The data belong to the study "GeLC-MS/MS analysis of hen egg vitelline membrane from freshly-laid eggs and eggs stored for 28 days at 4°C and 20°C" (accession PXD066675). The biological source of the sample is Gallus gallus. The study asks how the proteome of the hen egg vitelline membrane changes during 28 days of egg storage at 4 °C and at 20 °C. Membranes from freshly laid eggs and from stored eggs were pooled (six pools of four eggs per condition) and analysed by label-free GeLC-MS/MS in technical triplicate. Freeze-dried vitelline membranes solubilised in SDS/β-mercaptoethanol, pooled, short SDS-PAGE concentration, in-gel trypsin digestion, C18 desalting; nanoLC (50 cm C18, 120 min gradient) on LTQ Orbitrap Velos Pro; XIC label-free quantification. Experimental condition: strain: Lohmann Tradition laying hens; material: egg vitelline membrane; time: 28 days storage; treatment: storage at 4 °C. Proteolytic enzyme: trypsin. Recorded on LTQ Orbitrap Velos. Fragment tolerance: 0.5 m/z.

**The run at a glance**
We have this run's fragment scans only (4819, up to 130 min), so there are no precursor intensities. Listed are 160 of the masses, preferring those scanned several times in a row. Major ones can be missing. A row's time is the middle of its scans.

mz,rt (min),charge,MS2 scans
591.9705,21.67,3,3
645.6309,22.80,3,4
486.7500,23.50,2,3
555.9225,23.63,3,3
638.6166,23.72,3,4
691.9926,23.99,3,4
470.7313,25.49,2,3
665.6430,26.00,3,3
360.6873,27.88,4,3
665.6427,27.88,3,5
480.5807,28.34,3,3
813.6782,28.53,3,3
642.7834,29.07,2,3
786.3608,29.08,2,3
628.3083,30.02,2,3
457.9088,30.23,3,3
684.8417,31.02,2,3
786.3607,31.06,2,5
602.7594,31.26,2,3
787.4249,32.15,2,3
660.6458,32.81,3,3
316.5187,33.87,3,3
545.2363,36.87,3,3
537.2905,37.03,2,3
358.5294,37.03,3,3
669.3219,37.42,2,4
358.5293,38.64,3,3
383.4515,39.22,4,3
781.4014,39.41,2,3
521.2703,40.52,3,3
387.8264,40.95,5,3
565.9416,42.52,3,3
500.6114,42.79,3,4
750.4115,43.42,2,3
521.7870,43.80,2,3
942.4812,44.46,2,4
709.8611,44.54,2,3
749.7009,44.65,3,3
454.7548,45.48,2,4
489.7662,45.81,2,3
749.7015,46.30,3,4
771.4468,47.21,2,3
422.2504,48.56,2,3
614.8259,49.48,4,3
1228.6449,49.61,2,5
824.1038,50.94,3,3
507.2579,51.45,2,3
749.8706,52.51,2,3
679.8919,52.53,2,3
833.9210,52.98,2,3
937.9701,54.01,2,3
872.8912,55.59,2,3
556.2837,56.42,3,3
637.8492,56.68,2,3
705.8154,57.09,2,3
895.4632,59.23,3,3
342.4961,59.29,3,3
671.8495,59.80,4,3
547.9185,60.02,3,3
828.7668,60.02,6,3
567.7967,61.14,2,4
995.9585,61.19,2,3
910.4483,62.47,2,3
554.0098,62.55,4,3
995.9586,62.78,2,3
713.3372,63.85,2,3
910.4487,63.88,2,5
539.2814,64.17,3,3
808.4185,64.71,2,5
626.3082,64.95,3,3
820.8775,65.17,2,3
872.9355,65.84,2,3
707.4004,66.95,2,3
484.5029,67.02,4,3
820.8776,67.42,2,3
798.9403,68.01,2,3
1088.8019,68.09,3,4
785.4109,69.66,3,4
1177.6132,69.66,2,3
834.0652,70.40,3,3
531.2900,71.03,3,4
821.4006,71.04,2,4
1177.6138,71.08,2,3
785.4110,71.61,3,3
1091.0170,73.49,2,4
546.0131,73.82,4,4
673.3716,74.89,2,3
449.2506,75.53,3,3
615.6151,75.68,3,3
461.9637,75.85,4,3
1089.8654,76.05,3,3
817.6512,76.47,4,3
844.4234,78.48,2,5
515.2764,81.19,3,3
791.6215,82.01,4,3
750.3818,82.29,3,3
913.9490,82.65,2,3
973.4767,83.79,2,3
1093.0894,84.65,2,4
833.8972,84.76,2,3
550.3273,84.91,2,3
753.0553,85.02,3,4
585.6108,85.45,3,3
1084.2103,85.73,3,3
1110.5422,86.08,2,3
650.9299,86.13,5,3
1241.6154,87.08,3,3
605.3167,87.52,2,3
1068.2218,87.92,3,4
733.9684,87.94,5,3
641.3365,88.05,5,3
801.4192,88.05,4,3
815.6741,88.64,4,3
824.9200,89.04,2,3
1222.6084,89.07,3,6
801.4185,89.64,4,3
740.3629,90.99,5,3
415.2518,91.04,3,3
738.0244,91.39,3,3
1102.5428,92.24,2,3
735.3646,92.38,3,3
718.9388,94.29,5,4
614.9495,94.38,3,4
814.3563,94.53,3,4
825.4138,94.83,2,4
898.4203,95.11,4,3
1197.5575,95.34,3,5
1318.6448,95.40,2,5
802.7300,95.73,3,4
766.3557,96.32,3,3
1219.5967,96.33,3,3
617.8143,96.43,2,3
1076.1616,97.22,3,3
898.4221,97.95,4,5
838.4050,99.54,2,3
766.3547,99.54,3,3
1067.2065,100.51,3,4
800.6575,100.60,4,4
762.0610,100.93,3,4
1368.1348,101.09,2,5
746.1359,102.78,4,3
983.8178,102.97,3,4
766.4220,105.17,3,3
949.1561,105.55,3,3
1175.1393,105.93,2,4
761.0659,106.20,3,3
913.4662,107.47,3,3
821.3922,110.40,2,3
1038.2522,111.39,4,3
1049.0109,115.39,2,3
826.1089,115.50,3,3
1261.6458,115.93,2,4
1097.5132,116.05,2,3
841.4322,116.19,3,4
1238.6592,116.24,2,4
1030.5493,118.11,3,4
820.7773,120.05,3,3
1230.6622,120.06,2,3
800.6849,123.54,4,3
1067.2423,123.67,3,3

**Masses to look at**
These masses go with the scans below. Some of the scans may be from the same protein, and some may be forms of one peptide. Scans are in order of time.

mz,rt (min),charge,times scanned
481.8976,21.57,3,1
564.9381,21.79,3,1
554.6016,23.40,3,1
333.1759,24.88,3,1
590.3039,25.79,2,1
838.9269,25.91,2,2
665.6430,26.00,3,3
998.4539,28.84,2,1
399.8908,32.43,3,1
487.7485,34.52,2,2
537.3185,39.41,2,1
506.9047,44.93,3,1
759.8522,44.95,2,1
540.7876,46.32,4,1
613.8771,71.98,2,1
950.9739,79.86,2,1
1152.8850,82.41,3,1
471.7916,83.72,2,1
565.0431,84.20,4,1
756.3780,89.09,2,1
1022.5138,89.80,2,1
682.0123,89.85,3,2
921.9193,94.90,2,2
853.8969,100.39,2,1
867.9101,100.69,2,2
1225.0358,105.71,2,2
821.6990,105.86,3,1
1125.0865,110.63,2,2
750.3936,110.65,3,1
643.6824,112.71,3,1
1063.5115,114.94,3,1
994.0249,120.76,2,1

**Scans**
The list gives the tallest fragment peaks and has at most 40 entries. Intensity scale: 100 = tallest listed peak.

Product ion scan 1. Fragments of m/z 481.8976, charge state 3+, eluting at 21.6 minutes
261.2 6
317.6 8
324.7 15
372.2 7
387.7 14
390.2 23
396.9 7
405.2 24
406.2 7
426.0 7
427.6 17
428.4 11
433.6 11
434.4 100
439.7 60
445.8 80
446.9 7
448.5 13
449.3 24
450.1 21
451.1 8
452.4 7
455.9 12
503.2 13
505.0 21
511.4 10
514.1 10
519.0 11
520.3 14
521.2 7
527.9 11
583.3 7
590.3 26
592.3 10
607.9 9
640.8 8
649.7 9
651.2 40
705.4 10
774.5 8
Annotation:
* 261.2 = y2 +NK
* 390.2 = y3 +E
* 503.2 = y4 +L
* 590.3 = y5 +S
* 705.4 = y6 +D
* 396.9 = y7++ +S
* 520.3 = y9++ +SC[Carbamidomethyl]
* 405.2 = b3 +KYI
* 427.6 = b7++
* 527.9 = b9++ +SL
* 592.3 = b10++ +E
* 372.2 = y3-H2O
* 583.3 = b10-H2O++
* 406.2 = b3 M+1
Proposed sequence: KYISC[Carbamidomethyl]SDSLENK
Probability: 99%
Protein: Mucin-6 (MUC6, F1NBL0)

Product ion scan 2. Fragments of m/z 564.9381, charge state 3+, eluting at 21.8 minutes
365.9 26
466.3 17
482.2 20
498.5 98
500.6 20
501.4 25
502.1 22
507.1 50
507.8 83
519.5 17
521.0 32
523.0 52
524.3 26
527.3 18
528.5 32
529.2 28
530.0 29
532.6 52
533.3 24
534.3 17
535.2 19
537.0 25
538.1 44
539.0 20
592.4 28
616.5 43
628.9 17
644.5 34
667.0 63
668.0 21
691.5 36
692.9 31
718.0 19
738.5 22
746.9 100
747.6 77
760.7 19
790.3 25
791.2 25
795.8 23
Annotation:
* 523.0 = y4
* 691.5 = y6 +PA
* 616.5 = y11++
* 667.0 = y12++ +T
* 746.9 = y13++ +C[Carbamidomethyl]
* 498.5 = y13+++
* 790.3 = y14++ +S
Proposed sequence: LSC[Carbamidomethyl]TGKLQNPAESC[Carbamidomethyl]K
Probability: 98%
Protein: Mucin-6 (MUC6, F1NBL0)

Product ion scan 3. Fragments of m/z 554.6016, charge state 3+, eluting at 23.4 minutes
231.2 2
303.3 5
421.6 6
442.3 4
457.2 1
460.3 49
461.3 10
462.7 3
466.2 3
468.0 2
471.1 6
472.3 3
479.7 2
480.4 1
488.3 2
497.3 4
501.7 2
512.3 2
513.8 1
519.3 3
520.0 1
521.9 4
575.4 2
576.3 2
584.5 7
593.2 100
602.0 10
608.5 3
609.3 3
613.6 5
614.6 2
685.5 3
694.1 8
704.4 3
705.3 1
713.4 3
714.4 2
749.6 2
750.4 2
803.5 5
Annotation:
* 460.3 = y4
* 575.4 = y5 +D
* 704.4 = y6 +E
* 803.5 = y7 +V
* 466.2 = y8++ +K
* 608.5 = y10++ +FH
* 602.0 = b10++
* 442.3 = y4-H2O
* 713.4 = b6-H2O
* 593.2 = b10-H2O++ or b10-NH3++
* 694.1 = y12++ or b12++
* 461.3 = y4 M+1
* 705.3 = y6 M+1
Proposed sequence: QFGNFHKVEDPSEK
Probability: 99%
Protein: Mucin-5B (MUC5B, Q98UI9)

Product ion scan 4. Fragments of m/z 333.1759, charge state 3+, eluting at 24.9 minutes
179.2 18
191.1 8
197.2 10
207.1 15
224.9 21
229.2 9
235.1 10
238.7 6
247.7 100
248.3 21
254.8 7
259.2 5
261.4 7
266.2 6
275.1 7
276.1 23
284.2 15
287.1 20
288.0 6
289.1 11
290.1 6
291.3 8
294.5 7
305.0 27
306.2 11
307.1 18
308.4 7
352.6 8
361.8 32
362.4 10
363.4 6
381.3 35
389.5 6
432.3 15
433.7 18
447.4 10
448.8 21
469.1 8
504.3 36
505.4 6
Annotation:
* 284.2 = y2 +HK
* 381.3 = y3 +P
* 247.7 = y4++ +L
* 361.8 = y6++ +ID
* 448.8 = y7++ +C[Propionamide]
* 276.1 = b2 +TC[Propionamide]
* 504.3 = b4 +ID
* 266.2 = y2-H2O
* 505.4 = b4 M+1
Proposed sequence: TC[Propionamide]IDLPHK
Probability: 90%
Protein: Mucin-5B (MUC5B, Q98UI9)

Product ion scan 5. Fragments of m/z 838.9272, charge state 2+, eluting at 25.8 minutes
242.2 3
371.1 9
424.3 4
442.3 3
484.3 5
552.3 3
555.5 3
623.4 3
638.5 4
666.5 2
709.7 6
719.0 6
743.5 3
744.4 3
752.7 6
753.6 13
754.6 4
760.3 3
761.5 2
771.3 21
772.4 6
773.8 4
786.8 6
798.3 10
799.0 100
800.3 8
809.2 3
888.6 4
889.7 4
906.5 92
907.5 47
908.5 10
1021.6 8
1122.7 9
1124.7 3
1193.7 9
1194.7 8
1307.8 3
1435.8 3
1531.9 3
Annotation:
* 424.3 = y3 +NYK
* 552.3 = y4 +K
* 752.7 = y6 +AE
* 906.5 = y8 +PG
* 1021.6 = y9 +D
* 1122.7 = y10 +T
* 1193.7 = y11 +A
* 1435.8 = y13 +EI
* 242.2 = b2 +IQ
* 371.1 = b3 +E
* 484.3 = b4 +I
* 555.5 = b5 +A
* 771.3 = b7 +TD
* 888.6 = y8-H2O
* 638.5 = b6-H2O
* 753.6 = b7-H2O
* 743.5 = a7
* 754.6 = b7-H2O M+1
* 772.4 = b7 M+1
* 907.5 = y8 M+1
* 1194.7 = y11 M+1
Proposed sequence: IQEIATDPGAEKNYK
Probability: 99%
Protein: Mucin-5B (MUC5B, Q98UI9)

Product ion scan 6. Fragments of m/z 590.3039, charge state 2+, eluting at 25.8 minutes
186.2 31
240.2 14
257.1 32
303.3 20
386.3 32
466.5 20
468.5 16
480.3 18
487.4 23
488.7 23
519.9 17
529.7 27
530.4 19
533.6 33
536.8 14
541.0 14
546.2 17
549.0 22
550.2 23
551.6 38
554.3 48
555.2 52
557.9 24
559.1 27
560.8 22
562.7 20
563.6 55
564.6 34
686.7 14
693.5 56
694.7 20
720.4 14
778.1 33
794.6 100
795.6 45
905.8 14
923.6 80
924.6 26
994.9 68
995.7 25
Annotation:
* 303.3 = y3 +GVK
* 466.5 = y4 +Y
* 693.5 = y6 +VQ
* 794.6 = y7 +T
* 923.6 = y8 +E
* 533.6 = y10++ +AA
* 186.2 = b2 +NA
* 257.1 = b3 +A
* 386.3 = b4 +E
* 487.4 = b5 +T
* 240.2 = b3-NH3
* 694.7 = y6 M+1
* 795.6 = y7 M+1
* 924.6 = y8 M+1
Proposed sequence: NAAETVQYGVK
Probability: 99%
Protein: Semaphorin-3C (SEMA3C, O42236)

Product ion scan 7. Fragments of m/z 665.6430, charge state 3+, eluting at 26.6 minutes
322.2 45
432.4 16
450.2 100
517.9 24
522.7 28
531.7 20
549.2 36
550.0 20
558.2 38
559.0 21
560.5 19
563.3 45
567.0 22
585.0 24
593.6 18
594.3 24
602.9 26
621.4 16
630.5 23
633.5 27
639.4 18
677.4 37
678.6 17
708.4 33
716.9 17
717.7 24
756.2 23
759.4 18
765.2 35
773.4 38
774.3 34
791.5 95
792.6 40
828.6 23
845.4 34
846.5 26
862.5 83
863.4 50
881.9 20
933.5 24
Annotation:
* 322.2 = y2 +FR
* 450.2 = y3 +Q
* 563.3 = y4 +I
* 677.4 = y5 +N
* 791.5 = y6 +N
* 862.5 = y7 +A
* 933.5 = y8 +A
* 517.9 = y9++ +T
* 531.7 = b11++
* 602.9 = b13++ +AA
* 716.9 = b15++ +NN
* 522.7 = b11-H2O++
* 828.6 = b17-H2O++
* 593.6 = y17+++ or b13-H2O++
* 792.6 = y6 M+1
* 863.4 = y7 M+1
Proposed sequence: SEKSQGGGDDTAANNIQFR
Probability: 99%
Protein: Vitelline membrane outer layer protein 1 (VMO1, P41366)

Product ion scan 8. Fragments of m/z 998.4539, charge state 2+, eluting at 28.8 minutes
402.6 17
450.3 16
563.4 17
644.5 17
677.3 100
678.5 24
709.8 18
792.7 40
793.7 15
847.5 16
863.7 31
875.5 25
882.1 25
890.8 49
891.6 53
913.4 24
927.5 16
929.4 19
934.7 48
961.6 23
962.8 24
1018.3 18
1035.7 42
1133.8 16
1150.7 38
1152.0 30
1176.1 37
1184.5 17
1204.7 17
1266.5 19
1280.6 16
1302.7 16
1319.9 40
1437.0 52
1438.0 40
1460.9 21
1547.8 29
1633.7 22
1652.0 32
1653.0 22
Relative to scan 7, the neutral mass is about 0.99 Da heavier. The peaks in common include that scan's y3, y4 and y5.
Annotation:
* 450.3 = y3 +QFR
* 563.4 = y4 +I
* 677.3 = y5 +N
* 792.7 = y6 +N[Deamidated]
* 863.7 = y7 +A
* 934.7 = y8 +A
* 1035.7 = y9 +T
* 1150.7 = y10 +D
* 1437.0 = y14
* 1652.0 = y16 +SQ
* 890.8 = y17++ +K
* 961.6 = b10
* 1133.8 = b12 +TA
* 1204.7 = b13 +A
* 1319.9 = b14 +N[Deamidated]
* 1547.8 = y15-NH3
* 1302.7 = b14-NH3
* 678.5 = y5 M+1
* 793.7 = y6 M+1
* 1438.0 = y14 M+1
* 1653.0 = y16 M+1
Proposed sequence: SEKSQGGGDDTAAN[Deamidated]NIQFR
Probability: 85%
Other contenders: SEKSQGGGDDTAANN[Deamidated]IQFR (confidence 10%)
Protein: Vitelline membrane outer layer protein 1 (VMO1, P41366)

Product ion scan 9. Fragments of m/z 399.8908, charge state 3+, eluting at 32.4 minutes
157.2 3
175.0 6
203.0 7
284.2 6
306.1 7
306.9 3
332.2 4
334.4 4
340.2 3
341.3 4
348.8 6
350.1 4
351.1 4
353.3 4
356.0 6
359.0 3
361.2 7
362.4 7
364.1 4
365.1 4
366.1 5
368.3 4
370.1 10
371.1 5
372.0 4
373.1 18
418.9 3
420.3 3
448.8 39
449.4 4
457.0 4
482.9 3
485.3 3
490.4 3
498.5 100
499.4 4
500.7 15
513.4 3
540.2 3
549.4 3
Annotation:
* 361.2 = y3 +VSR
* 448.8 = y8++
* 498.5 = y9++ or y4
Proposed sequence: TTVGVELHVSR
Probability: 99%
Protein: Zona pellucida glycoprotein 2 (ZP2, A0A8V0YZB1)

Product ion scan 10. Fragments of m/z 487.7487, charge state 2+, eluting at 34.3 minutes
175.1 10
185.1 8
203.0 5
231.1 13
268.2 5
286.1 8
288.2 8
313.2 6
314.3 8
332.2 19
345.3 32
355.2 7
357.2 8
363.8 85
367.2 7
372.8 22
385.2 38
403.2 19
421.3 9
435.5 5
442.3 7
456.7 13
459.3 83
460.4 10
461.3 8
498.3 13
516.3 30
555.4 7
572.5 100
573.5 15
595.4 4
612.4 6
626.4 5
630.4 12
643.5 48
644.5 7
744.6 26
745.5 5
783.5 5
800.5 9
Annotation:
* 175.1 = y1 +R
* 288.2 = y2 +I
* 345.3 = y3 +G
* 459.3 = y4 +N
* 572.5 = y5 +L
* 643.5 = y6 +A
* 744.6 = y7 +T
* 372.8 = y7++
* 231.1 = b2 +DD
* 332.2 = b3 +T
* 403.2 = b4 +A
* 516.3 = b5 +L
* 630.4 = b6 +N
* 800.5 = b8 +GI
* 442.3 = y4-NH3
* 555.4 = y5-NH3
* 626.4 = y6-NH3
* 421.3 = y8-H2O++
* 385.2 = b4-H2O
* 498.3 = b5-H2O
* 612.4 = b6-H2O
* 783.5 = b8-NH3
* 203.0 = a2
* 460.4 = y4 M+1
* 573.5 = y5 M+1
* 644.5 = y6 M+1
* 745.5 = y7 M+1
Proposed sequence: DDTALNGIR
Probability: 99%
Protein: Vitelline membrane outer layer protein 1 (VMO1, P41366)

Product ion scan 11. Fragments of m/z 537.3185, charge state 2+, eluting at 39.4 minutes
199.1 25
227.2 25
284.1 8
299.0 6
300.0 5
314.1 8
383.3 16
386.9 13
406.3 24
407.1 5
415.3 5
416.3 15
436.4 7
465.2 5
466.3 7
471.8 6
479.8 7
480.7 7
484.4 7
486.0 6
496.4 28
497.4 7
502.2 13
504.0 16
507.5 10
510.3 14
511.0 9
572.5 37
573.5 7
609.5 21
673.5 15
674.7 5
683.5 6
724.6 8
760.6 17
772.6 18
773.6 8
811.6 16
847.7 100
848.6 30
Annotation:
* 416.3 = y3 +QIR
* 572.5 = y5 +GV
* 673.5 = y6 +T
* 760.6 = y7 +S
* 847.7 = y8 +S
* 227.2 = b2 +IL
* 314.1 = b3 +S
* 502.2 = b5 +ST
* 383.3 = b4-H2O
* 484.4 = b5-H2O
* 199.1 = a2
* 573.5 = y5 M+1
* 674.7 = y6 M+1
* 848.6 = y8 M+1
Proposed sequence: ILSSTGVQIR
Probability: 99%
Protein: a variant or close relative of Mucin-5B (MUC5B, Q98UI9)

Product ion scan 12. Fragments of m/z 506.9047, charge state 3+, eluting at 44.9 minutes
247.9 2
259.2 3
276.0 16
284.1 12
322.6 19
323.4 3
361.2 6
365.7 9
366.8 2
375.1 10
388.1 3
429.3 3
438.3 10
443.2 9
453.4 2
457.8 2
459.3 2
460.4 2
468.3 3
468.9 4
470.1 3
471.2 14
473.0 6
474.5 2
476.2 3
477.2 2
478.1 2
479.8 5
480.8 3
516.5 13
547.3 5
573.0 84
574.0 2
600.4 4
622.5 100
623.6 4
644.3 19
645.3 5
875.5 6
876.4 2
Annotation:
* 361.2 = y2 +WR
* 547.3 = y4 +GE
* 644.3 = y5 +P
* 322.6 = y5++
* 516.5 = y9++
* 573.0 = y10++ +L
* 622.5 = y11++ +V
* 276.0 = b2 +DC[Carbamidomethyl]
* 375.1 = b3 +V
* 875.5 = b8
* 438.3 = b8++
* 645.3 = y5 M+1
* 876.4 = b8 M+1
Proposed sequence: DC[Carbamidomethyl]VLSKGDPGEWR
Probability: 99%
Protein: Mucin-5B (MUC5B, Q98UI9)

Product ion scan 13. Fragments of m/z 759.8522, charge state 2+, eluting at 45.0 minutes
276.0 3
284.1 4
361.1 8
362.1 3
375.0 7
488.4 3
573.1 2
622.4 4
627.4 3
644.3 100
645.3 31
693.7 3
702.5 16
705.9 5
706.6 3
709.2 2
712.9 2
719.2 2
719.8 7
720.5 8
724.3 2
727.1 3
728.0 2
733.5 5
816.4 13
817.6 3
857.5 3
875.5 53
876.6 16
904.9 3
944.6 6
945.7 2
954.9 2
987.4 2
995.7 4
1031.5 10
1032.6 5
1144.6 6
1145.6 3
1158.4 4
Same neutral mass as scan 12, at another charge and at about the same time. Shared peaks include that scan's b2, b3, b8, y2, y5 and y11++.
Annotation:
* 361.1 = y2 +WR
* 644.3 = y5 +PGE
* 816.4 = y7 +GD
* 944.6 = y8 +K
* 1031.5 = y9 +S
* 1144.6 = y10 +L
* 622.4 = y11++ +V
* 702.5 = y12++ +C[Carbamidomethyl]
* 276.0 = b2 +DC[Carbamidomethyl]
* 375.0 = b3 +V
* 488.4 = b4 +L
* 875.5 = b8
* 1158.4 = b11 +PGE
* 627.4 = y5-NH3
* 857.5 = b8-H2O
* 362.1 = y2 M+1
* 645.3 = y5 M+1
* 876.6 = b8 M+1
* 945.7 = y8 M+1
* 1032.6 = y9 M+1
* 1145.6 = y10 M+1
Proposed sequence: DC[Carbamidomethyl]VLSKGDPGEWR
Probability: 99%
Protein: Mucin-5B (MUC5B, Q98UI9)

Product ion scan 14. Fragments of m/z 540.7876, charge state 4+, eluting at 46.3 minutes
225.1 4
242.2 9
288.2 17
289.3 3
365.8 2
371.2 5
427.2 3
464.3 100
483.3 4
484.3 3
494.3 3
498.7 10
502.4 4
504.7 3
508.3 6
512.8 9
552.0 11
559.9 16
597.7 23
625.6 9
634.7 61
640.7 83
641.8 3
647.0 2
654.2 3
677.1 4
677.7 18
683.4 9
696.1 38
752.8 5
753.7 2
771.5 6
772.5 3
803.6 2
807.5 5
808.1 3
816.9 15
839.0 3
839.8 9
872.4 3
Relative to scan 5, this peptide measures about 483.28 Da heavier. The peaks in common include scan 5's b2, b3 and b7.
Annotation:
* 288.2 = y2 +LR
* 647.0 = y11++
* 464.3 = y12+++ +P
* 803.6 = y14++ +TD
* 839.0 = y15++ +A
* 559.9 = y15+++
* 597.7 = y16+++ +I
* 640.7 = y17+++ +E
* 683.4 = y18+++ +Q
* 242.2 = b2 +IQ
* 371.2 = b3 +E
* 771.5 = b7
* 498.7 = b10++ +PGA
* 225.1 = b2-NH3
* 772.5 = b7 M+1
Proposed sequence: IQEIATDPGAEKNYKVDLR
Probability: 99%
Protein: Mucin-5B (MUC5B, Q98UI9)

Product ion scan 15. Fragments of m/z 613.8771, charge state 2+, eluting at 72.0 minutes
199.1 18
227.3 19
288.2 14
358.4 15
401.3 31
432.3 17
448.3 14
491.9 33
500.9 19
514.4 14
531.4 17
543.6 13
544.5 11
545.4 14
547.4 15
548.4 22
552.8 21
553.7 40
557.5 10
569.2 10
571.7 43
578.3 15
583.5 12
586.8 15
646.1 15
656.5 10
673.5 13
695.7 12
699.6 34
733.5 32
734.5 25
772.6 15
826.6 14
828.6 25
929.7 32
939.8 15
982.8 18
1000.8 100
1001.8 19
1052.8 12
Annotation:
* 288.2 = y2 +IR
* 401.3 = y3 +L
* 514.4 = y4 +L
* 571.7 = y5 +G
* 699.6 = y6 +Q
* 828.6 = y7 +E
* 929.7 = y8 +T
* 1000.8 = y9 +A
* 500.9 = y9++
* 557.5 = y10++ +I
* 227.3 = b2 +II
* 656.5 = b6
* 826.6 = b8 +GL
* 939.8 = b9 +L
* 1052.8 = b10 +I
* 491.9 = y9-H2O++
* 1001.8 = y9 M+1
Proposed sequence: IIATEQGLLIR
Probability: 99%
Protein: Semaphorin-3C (SEMA3C, O42236)

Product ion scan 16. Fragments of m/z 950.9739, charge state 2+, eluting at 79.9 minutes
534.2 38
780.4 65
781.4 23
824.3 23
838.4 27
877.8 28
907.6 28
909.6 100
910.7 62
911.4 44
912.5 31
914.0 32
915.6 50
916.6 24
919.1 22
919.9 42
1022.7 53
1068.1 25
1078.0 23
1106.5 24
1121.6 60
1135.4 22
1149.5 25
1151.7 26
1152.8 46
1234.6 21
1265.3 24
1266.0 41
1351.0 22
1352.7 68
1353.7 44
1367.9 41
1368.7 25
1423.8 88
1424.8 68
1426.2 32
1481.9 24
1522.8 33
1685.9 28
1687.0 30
Annotation:
* 534.2 = y4
* 780.4 = y6 +FV
* 909.6 = y7 +E
* 1022.7 = y8 +L
* 1151.7 = y9 +E
* 1352.7 = y11 +SN
* 1423.8 = y12 +A
* 1522.8 = y13 +V
* 1685.9 = y14 +Y
* 907.6 = y15++ +K
* 1121.6 = b10
* 1367.9 = b12 +FV
* 1481.9 = b13 +N
* 781.4 = y6 M+1
* 910.7 = y7 M+1
* 1353.7 = y11 M+1
* 1368.7 = b12 M+1
* 1424.8 = y12 M+1
* 1687.0 = y14 M+1
Proposed sequence: SKYVASNELEFVNSWK
Probability: 99%
Protein: Mucin-6 (MUC6, F1NBL0)

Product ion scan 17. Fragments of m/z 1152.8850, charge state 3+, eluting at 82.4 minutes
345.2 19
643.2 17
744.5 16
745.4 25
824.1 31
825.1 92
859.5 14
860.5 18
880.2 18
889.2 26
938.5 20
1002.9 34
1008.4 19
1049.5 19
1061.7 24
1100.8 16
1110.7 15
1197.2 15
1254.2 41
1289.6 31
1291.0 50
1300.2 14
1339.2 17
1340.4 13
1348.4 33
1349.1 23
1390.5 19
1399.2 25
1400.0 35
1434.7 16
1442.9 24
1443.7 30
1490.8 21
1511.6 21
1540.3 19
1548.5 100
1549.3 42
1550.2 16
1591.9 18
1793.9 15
Annotation:
* 345.2 = y3 +GIR
* 745.4 = y7
* 860.5 = y8 +D
* 824.1 = y15++
* 889.2 = y16++ +E
* 938.5 = y17++ +V
* 1002.9 = y18++ +K
* 1289.6 = y24++
* 1399.2 = y26++ +GY
* 1511.6 = y28++ +HS
* 1061.7 = b19++
* 643.2 = b5-NH3
* 880.2 = b7 or y16-H2O++
* 1390.5 = y26-H2O++ or y26-NH3++
* 1442.9 = b26++ or y27++
Proposed sequence: QFC[Carbamidomethyl]HSGYANGFALKVEPSQFGRDDTALN[Deamidated]GIR
Probability: 75%
Protein: Vitelline membrane outer layer protein 1 (VMO1, P41366), if the peptide is right

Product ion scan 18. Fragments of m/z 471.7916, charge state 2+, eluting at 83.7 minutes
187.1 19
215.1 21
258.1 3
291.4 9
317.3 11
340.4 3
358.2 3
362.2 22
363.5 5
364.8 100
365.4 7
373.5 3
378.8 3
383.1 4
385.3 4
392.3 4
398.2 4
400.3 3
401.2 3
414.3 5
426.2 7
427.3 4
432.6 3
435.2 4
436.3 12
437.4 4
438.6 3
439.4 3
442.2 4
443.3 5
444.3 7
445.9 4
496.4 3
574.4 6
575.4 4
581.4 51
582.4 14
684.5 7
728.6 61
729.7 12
Annotation:
* 385.3 = y3 +LPR
* 581.4 = y5 +PV
* 291.4 = y5++
* 728.6 = y6 +F
* 364.8 = y6++
* 215.1 = b2 +TI
* 362.2 = b3 +F
* 187.1 = a2
* 582.4 = y5 M+1
* 729.7 = y6 M+1
Proposed sequence: TIFPVLPR
Probability: 85%
Protein: Sodium-dependent multivitamin transporter (SLC5A6, A0A8V0XWF8)

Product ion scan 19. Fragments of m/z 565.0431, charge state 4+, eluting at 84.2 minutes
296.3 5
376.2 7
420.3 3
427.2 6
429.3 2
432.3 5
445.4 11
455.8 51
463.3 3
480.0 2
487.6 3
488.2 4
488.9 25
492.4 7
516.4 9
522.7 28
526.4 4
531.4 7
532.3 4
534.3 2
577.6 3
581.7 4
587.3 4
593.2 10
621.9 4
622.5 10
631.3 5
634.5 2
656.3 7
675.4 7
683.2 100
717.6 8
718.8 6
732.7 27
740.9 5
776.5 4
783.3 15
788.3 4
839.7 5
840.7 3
Annotation:
* 531.4 = y4
* 634.5 = y11++
* 683.2 = y12++ +P
* 455.8 = y12+++
* 732.7 = y13++ +V
* 488.9 = y13+++
* 783.3 = y14++ +T
* 839.7 = y15++ +I
* 593.2 = y16+++ +V
* 376.2 = b3-H2O
* 675.4 = b6-H2O
* 776.5 = b7-H2O
Proposed sequence: EYTSVITVPNGGHWGKWGIR
Probability: 90%
Protein: Vitelline membrane outer layer protein 1 (VMO1, P41366)

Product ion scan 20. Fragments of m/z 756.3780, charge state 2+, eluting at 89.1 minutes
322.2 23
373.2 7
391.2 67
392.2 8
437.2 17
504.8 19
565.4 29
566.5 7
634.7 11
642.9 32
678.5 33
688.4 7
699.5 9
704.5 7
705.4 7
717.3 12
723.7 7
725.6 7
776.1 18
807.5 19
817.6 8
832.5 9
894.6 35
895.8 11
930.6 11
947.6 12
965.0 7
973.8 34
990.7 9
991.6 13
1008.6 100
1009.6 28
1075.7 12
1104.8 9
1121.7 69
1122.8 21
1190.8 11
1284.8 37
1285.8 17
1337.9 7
Annotation:
* 322.2 = y2 +FR
* 437.2 = y3 +D
* 565.4 = y4 +Q
* 678.5 = y5 +L
* 807.5 = y6 +E
* 894.6 = y7 +S
* 1008.6 = y8 +N
* 504.8 = y8++
* 1121.7 = y9 +I
* 1284.8 = y10 +Y
* 642.9 = y10++
* 699.5 = y11++ +L
* 391.2 = b3 +NLY
* 947.6 = b8
* 1075.7 = b9 +Q
* 1190.8 = b10 +D
* 1337.9 = b11 +F
* 990.7 = y8-H2O
* 991.6 = y8-NH3
* 373.2 = b3-H2O
* 688.4 = b6-NH3
* 817.6 = b7-NH3
* 930.6 = b8-NH3
* 392.2 = b3 M+1
* 566.5 = y4 M+1
* 895.8 = y7 M+1
* 1009.6 = y8 M+1
* 1122.8 = y9 M+1
* 1285.8 = y10 M+1
Proposed sequence: NLYINSELQDFR
Probability: 99%
Protein: Slit homolog 2 protein (SLIT2, A0A8V0Y6V4)

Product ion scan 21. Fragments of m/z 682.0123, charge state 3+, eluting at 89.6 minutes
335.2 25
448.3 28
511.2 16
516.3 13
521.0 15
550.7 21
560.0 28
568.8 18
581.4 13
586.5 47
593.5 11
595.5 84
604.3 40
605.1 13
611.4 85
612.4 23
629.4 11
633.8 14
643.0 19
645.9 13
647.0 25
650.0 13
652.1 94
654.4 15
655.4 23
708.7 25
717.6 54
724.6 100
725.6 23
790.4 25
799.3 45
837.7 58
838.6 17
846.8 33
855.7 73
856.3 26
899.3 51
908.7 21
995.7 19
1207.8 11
Annotation:
* 335.2 = y3 +STK
* 448.3 = y4 +L
* 611.4 = y5 +Y
* 724.6 = y6 +I
* 837.7 = y7 +I
* 908.7 = y8 +A
* 995.7 = y9 +S
* 568.8 = b11++
* 1207.8 = b12 +A
* 604.3 = b12++
* 717.6 = b14++ +II
* 799.3 = b15++ +Y
* 855.7 = b16++ +L
* 899.3 = b17++ +S
* 593.5 = y5-H2O
* 516.3 = b10-H2O++
* 560.0 = b11-H2O++
* 595.5 = b12-H2O++
* 652.1 = b13-H2O++
* 708.7 = b14-H2O++
* 846.8 = b16-H2O++
* 612.4 = y5 M+1
* 725.6 = y6 M+1
* 838.6 = y7 M+1
Proposed sequence: SGYSHSETSLSAIIYLSTK
Probability: 90%
Protein: Mucin-6 (MUC6, F1NBL0)

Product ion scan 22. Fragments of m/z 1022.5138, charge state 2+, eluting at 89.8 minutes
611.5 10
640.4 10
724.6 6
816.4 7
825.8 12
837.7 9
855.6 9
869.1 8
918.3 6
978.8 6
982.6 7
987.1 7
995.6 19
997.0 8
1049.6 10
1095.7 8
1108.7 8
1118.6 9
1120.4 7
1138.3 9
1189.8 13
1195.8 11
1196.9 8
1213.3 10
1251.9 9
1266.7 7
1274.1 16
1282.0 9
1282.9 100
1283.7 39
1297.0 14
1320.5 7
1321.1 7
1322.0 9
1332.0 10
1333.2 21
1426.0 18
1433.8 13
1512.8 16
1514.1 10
The same neutral mass as scan 21, in a different charge state and at about the same time. Recurring here: that scan's b16++, y5, y6, y7 and y9.
Annotation:
* 611.5 = y5
* 724.6 = y6 +I
* 837.7 = y7 +I
* 995.6 = y9 +SA
* 1108.7 = y10 +L
* 1195.8 = y11 +S
* 1297.0 = y12 +T
* 1426.0 = y13 +E
* 1512.8 = y14 +S
* 825.8 = y15++ +H
* 869.1 = y16++ +S
* 1049.6 = b10
* 1433.8 = b14
* 855.6 = b16++ +YL
* 978.8 = y9-NH3
* 918.3 = b9-H2O
* 1118.6 = b11-H2O
* 1196.9 = y11 M+1
Proposed sequence: SGYSHSETSLSAIIYLSTK
Probability: 99%
Protein: Mucin-6 (MUC6, F1NBL0)

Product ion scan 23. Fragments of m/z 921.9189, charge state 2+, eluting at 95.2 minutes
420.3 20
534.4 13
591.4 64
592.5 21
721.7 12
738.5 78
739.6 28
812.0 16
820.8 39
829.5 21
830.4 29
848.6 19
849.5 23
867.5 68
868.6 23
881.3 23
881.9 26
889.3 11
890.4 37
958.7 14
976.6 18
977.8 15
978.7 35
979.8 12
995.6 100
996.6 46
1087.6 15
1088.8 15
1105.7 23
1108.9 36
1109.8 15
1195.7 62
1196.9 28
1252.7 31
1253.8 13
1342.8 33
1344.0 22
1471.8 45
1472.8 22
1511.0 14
Annotation:
* 420.3 = y3 +SWK
* 534.4 = y4 +N
* 591.4 = y5 +G
* 738.5 = y6 +F
* 867.5 = y7 +E
* 995.6 = y8 +Q
* 1108.9 = y9 +I
* 1195.7 = y10 +S
* 1342.8 = y11 +M[Oxidation]
* 1471.8 = y12 +E
* 829.5 = y14++ +SV
* 848.6 = b8
* 976.6 = b9 +Q
* 1105.7 = b10 +E
* 1252.7 = b11 +F
* 849.5 = y7-H2O
* 958.7 = b9-H2O
* 1087.6 = b10-H2O
* 592.5 = y5 M+1
* 739.6 = y6 M+1
* 868.6 = y7 M+1
* 996.6 = y8 M+1
* 1109.8 = y9 M+1
* 1196.9 = y10 M+1
* 1253.8 = b11 M+1
* 1344.0 = y11 M+1
* 1472.8 = y12 M+1
Proposed sequence: GQSVEM[Oxidation]SIQEFGNSWK
Probability: 99%
Protein: Mucin-5B (MUC5B, Q98UI9)

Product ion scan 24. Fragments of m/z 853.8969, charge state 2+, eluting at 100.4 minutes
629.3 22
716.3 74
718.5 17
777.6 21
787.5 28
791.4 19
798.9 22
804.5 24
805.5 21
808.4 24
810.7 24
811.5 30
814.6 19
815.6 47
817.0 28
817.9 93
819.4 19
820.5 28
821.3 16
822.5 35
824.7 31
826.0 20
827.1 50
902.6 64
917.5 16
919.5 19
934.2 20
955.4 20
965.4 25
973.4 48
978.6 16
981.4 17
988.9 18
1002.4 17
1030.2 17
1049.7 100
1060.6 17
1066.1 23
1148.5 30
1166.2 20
Annotation:
* 629.3 = y4
* 716.3 = y5 +S
* 815.6 = y6 +V
* 902.6 = y7 +S
* 1049.7 = y8 +F
* 1148.5 = y9 +V
* 787.5 = b8-H2O
* 1060.6 = b11-H2O
Proposed sequence: TIADSAVFSVSM[Oxidation]C[Carbamidomethyl]FR
Probability: 90%
Protein: Alpha-2-macroglobulin like 1 (A2ML1, A0A8V0ZQ48)

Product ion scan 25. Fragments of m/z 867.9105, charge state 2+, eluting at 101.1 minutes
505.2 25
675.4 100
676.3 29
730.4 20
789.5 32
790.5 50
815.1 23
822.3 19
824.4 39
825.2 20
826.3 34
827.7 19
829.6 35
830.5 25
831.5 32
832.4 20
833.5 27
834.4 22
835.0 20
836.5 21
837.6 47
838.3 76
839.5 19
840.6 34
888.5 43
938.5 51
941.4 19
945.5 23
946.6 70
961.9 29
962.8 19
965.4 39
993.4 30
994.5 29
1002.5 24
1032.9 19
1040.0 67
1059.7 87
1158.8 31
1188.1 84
Annotation: none
Proposed sequence: no reliable match

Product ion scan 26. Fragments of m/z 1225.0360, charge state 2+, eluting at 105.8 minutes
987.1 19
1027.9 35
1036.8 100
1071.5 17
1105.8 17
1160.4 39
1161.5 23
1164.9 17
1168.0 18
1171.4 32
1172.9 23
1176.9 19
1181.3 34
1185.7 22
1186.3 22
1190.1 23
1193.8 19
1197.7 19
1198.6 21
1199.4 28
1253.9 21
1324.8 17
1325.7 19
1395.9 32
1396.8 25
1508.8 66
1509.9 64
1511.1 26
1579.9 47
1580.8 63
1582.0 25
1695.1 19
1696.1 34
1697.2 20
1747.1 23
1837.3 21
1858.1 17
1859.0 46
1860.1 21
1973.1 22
Annotation:
* 1253.9 = y11
* 1036.8 = y17++
* 1324.8 = b10
* 1395.9 = b11 +A
* 1508.8 = b12 +L
* 1579.9 = b13 +A
* 1695.1 = b14 +D
* 1858.1 = b15 +Y
* 1396.8 = b11 M+1
* 1509.9 = b12 M+1
Proposed sequence: VYDYYHPEEQALADYNVSC[Carbamidomethyl]I
Probability: 90%
Protein: Alpha-2-macroglobulin like 1 (A2ML1, A0A8V0ZQ48)

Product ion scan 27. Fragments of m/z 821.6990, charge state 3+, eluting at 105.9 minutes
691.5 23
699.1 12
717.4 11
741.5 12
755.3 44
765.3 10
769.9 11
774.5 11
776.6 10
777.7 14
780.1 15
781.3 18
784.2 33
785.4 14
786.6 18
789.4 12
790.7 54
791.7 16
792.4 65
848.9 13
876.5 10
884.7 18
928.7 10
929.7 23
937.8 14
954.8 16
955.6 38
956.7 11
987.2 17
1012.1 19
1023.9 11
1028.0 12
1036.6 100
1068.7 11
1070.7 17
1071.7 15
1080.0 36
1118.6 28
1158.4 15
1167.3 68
Annotation: none
Proposed sequence: unknown

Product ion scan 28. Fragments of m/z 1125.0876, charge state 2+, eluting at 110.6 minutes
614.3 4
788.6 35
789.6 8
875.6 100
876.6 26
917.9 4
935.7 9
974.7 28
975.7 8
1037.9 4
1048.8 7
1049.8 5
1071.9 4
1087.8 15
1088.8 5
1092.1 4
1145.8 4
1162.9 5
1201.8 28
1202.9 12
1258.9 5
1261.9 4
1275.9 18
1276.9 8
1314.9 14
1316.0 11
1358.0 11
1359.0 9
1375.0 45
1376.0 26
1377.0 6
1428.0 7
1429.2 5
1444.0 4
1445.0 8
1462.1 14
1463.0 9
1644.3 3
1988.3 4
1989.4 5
Annotation:
* 788.6 = y7
* 875.6 = y8 +S
* 974.7 = y9 +V
* 1087.8 = y10 +L
* 1201.8 = y11 +N
* 1314.9 = y12 +L
* 1428.0 = y13 +L
* 935.7 = b8
* 1048.8 = b9 +L
* 1162.9 = b10 +N
* 1275.9 = b11 +L
* 1375.0 = b12 +V
* 1462.1 = b13 +S
* 1145.8 = b10-NH3
* 1258.9 = b11-NH3
* 1358.0 = b12-NH3
* 1444.0 = b13-H2O
* 1445.0 = b13-NH3
* 1988.3 = b18-H2O
* 789.6 = y7 M+1
* 876.6 = y8 M+1
* 975.7 = y9 M+1
* 1049.8 = b9 M+1
* 1088.8 = y10 M+1
* 1202.9 = y11 M+1
* 1276.9 = b11 M+1
* 1316.0 = y12 M+1
* 1359.0 = b12-NH3 M+1
* 1376.0 = b12 M+1
* 1463.0 = b13 M+1
Proposed sequence: YAVIC[Carbamidomethyl]SQLLNLVSPTC[Carbamidomethyl]SVPK
Probability: 90%
Protein: Mucin-6 (MUC6, F1NBL0)

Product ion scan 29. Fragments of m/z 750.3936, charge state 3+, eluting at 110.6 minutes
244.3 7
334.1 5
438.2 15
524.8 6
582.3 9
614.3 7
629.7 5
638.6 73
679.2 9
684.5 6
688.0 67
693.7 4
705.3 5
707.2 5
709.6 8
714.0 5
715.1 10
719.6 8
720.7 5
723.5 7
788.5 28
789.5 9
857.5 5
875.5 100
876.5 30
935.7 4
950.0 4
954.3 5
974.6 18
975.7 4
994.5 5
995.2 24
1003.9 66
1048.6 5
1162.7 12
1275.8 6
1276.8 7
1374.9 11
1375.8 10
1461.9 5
Same neutral mass as scan 28, at another charge and at about the same time. The peaks in common include that scan's b9, b10, b11, b12, b13, y7, y8 and y9.
Annotation:
* 244.3 = y2 +PK
* 788.5 = y7
* 875.5 = y8 +S
* 438.2 = y8++
* 974.6 = y9 +V
* 935.7 = b8
* 1048.6 = b9 +L
* 1162.7 = b10 +N
* 582.3 = b10++
* 1275.8 = b11 +L
* 638.6 = b11++
* 1374.9 = b12 +V
* 688.0 = b12++
* 1461.9 = b13 +S
* 954.3 = b17++
* 1003.9 = b18++ +V
* 857.5 = y8-H2O
* 629.7 = b11-H2O++
* 679.2 = b12-H2O++
* 789.5 = y7 M+1
* 876.5 = y8 M+1
* 975.7 = y9 M+1
* 1375.8 = b12 M+1
Proposed sequence: YAVIC[Carbamidomethyl]SQLLNLVSPTC[Carbamidomethyl]SVPK
Probability: 90%
Protein: Mucin-6 (MUC6, F1NBL0)

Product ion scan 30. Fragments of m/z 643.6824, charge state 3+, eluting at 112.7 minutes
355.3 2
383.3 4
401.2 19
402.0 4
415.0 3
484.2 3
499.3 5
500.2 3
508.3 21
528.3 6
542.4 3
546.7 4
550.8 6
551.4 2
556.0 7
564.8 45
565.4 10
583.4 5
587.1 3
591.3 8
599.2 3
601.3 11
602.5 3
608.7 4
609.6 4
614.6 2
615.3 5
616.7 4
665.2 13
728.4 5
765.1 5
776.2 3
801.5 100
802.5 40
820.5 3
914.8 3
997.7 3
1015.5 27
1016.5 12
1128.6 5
Annotation:
* 591.3 = y5
* 801.5 = y7 +PL
* 665.2 = y12++
* 765.1 = y14++ +TV
* 401.2 = b4
* 601.3 = b6 +TV
* 1015.5 = b10
* 508.3 = b10++
* 1128.6 = b11 +I
* 564.8 = b11++
* 484.2 = b5-H2O
* 583.4 = b6-H2O
* 499.3 = b10-H2O++
* 402.0 = b4 M+1
* 802.5 = y7 M+1
* 1016.5 = b10 M+1
Proposed sequence: ETGITVN[Deamidated]GNQIPLPFSLK
Probability: 70%
Other contenders: ETGITVNGN[Deamidated]QIPLPFSLK (confidence 10%)
Protein: Mucin-5B (MUC5B, Q98UI9)

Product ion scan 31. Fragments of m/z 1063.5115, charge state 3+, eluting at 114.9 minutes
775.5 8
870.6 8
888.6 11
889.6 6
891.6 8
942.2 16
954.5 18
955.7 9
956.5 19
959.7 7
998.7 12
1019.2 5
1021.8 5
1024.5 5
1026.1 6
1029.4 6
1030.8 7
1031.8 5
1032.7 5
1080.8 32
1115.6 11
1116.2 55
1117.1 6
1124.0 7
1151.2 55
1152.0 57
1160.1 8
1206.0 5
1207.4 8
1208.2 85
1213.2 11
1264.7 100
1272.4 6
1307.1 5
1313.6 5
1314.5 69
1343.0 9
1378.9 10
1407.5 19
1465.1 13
Annotation:
* 891.6 = y16++
* 942.2 = y17++ +T
* 998.7 = y18++ +I
* 1115.6 = y20++ +AY
* 959.7 = b10
* 1030.8 = b11 +A
* 775.5 = b8 or b16++
* 888.6 = y8 or b9
* 1151.2 = y21++ or b22++
* 1031.8 = b11 M+1
Proposed sequence: GGM[Oxidation]DGEVLLAAYITAAYMERGDTPESTVVR
Probability: 90%
Protein: Alpha-2-macroglobulin like 1 (A2ML1, A0A8V0ZQ48)

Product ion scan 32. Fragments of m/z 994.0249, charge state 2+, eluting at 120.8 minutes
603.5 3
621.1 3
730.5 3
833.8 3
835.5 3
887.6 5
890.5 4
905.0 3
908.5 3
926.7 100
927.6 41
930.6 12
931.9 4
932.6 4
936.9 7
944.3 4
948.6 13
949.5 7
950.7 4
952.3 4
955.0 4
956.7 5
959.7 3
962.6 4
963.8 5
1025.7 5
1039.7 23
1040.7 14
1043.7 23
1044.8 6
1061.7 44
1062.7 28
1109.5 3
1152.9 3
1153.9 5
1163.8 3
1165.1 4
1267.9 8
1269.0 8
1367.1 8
Annotation:
* 926.7 = y8
* 1039.7 = y9 +L
* 1267.9 = y11 +DL
* 950.7 = y17++
* 835.5 = b8
* 948.6 = b9 +L
* 1061.7 = b10 +L
* 603.5 = b6-H2O
* 930.6 = b9-H2O
* 1043.7 = b10-H2O
* 927.6 = y8 M+1
* 949.5 = b9 M+1
* 1040.7 = y9 M+1
* 1044.8 = b10-H2O M+1
* 1062.7 = b10 M+1
* 1269.0 = y11 M+1
Proposed sequence: SSFAEVVDLLPGTTYLFK
Probability: 90%
Protein: Fibronectin (FN1, P11722)

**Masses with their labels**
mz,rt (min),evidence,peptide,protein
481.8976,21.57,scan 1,KYISC[Carbamidomethyl]SDSLENK,MUC6
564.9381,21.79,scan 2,LSC[Carbamidomethyl]TGKLQNPAESC[Carbamidomethyl]K,MUC6
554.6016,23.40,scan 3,QFGNFHKVEDPSEK,MUC5B
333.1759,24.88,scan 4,TC[Propionamide]IDLPHK,MUC5B
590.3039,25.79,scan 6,NAAETVQYGVK,SEMA3C
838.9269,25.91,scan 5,IQEIATDPGAEKNYK,MUC5B
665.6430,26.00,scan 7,SEKSQGGGDDTAANNIQFR,VMO1
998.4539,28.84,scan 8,SEKSQGGGDDTAAN[Deamidated]NIQFR (site uncertain),VMO1
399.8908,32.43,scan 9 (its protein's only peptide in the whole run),TTVGVELHVSR,ZP2 (rests on one peptide)
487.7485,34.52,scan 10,DDTALNGIR,VMO1
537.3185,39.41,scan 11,ILSSTGVQIR,a variant or close relative of MUC5B
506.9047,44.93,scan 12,DC[Carbamidomethyl]VLSKGDPGEWR,MUC5B
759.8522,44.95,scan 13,DC[Carbamidomethyl]VLSKGDPGEWR,MUC5B
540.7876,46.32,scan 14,IQEIATDPGAEKNYKVDLR,MUC5B
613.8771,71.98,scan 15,IIATEQGLLIR,SEMA3C
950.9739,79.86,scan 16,SKYVASNELEFVNSWK,MUC6
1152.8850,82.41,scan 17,QFC[Carbamidomethyl]HSGYANGFALKVEPSQFGRDDTALN[Deamidated]GIR (uncertain),"VMO1, if the peptide is right"
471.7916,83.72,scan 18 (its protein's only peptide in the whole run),TIFPVLPR,SLC5A6 (rests on one peptide)
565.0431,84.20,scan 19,EYTSVITVPNGGHWGKWGIR,VMO1
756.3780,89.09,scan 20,NLYINSELQDFR,SLIT2
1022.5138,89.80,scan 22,SGYSHSETSLSAIIYLSTK,MUC6
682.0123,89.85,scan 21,SGYSHSETSLSAIIYLSTK,MUC6
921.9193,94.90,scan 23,GQSVEM[Oxidation]SIQEFGNSWK,MUC5B
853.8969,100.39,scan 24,TIADSAVFSVSM[Oxidation]C[Carbamidomethyl]FR,A2ML1
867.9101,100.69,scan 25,no label,-
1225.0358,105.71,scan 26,VYDYYHPEEQALADYNVSC[Carbamidomethyl]I,A2ML1
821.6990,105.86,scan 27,no label,-
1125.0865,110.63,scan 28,YAVIC[Carbamidomethyl]SQLLNLVSPTC[Carbamidomethyl]SVPK,MUC6
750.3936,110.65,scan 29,YAVIC[Carbamidomethyl]SQLLNLVSPTC[Carbamidomethyl]SVPK,MUC6
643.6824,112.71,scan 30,ETGITVN[Deamidated]GNQIPLPFSLK (site uncertain),MUC5B
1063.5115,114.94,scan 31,GGM[Oxidation]DGEVLLAAYITAAYMERGDTPESTVVR,A2ML1
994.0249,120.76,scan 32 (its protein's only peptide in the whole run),SSFAEVVDLLPGTTYLFK,FN1 (rests on one peptide)

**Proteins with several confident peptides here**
- Scans 1, 2, 16, 21, 22, 28 and 29: 5 peptides of Mucin-6 (MUC6, F1NBL0). These scans cover residues 183-202, 397-415, 706-720, 724-735 and 972-987 of its 1185 residues.
- Scans 3, 4, 5, 11, 12, 13, 14, 23 and 30: 8 peptides of Mucin-5B (MUC5B, Q98UI9) or of its close relatives.
- Scans 6 and 15: 2 peptides of Semaphorin-3C (SEMA3C, O42236). These scans cover residues 574-584 and 621-631 of its 751 residues.
- Scans 7, 8, 10 and 19: 3 peptides of Vitelline membrane outer layer protein 1 (VMO1, P41366). These scans cover residues 24-43, 66-74 and 111-129 of its 183 residues. Scan 17 may belong here too.
- Scans 24, 26 and 31: 3 peptides of Alpha-2-macroglobulin like 1 (A2ML1, A0A8V0ZQ48). These scans cover residues 124-138, 664-693 and 1009-1028 of its 1028 residues.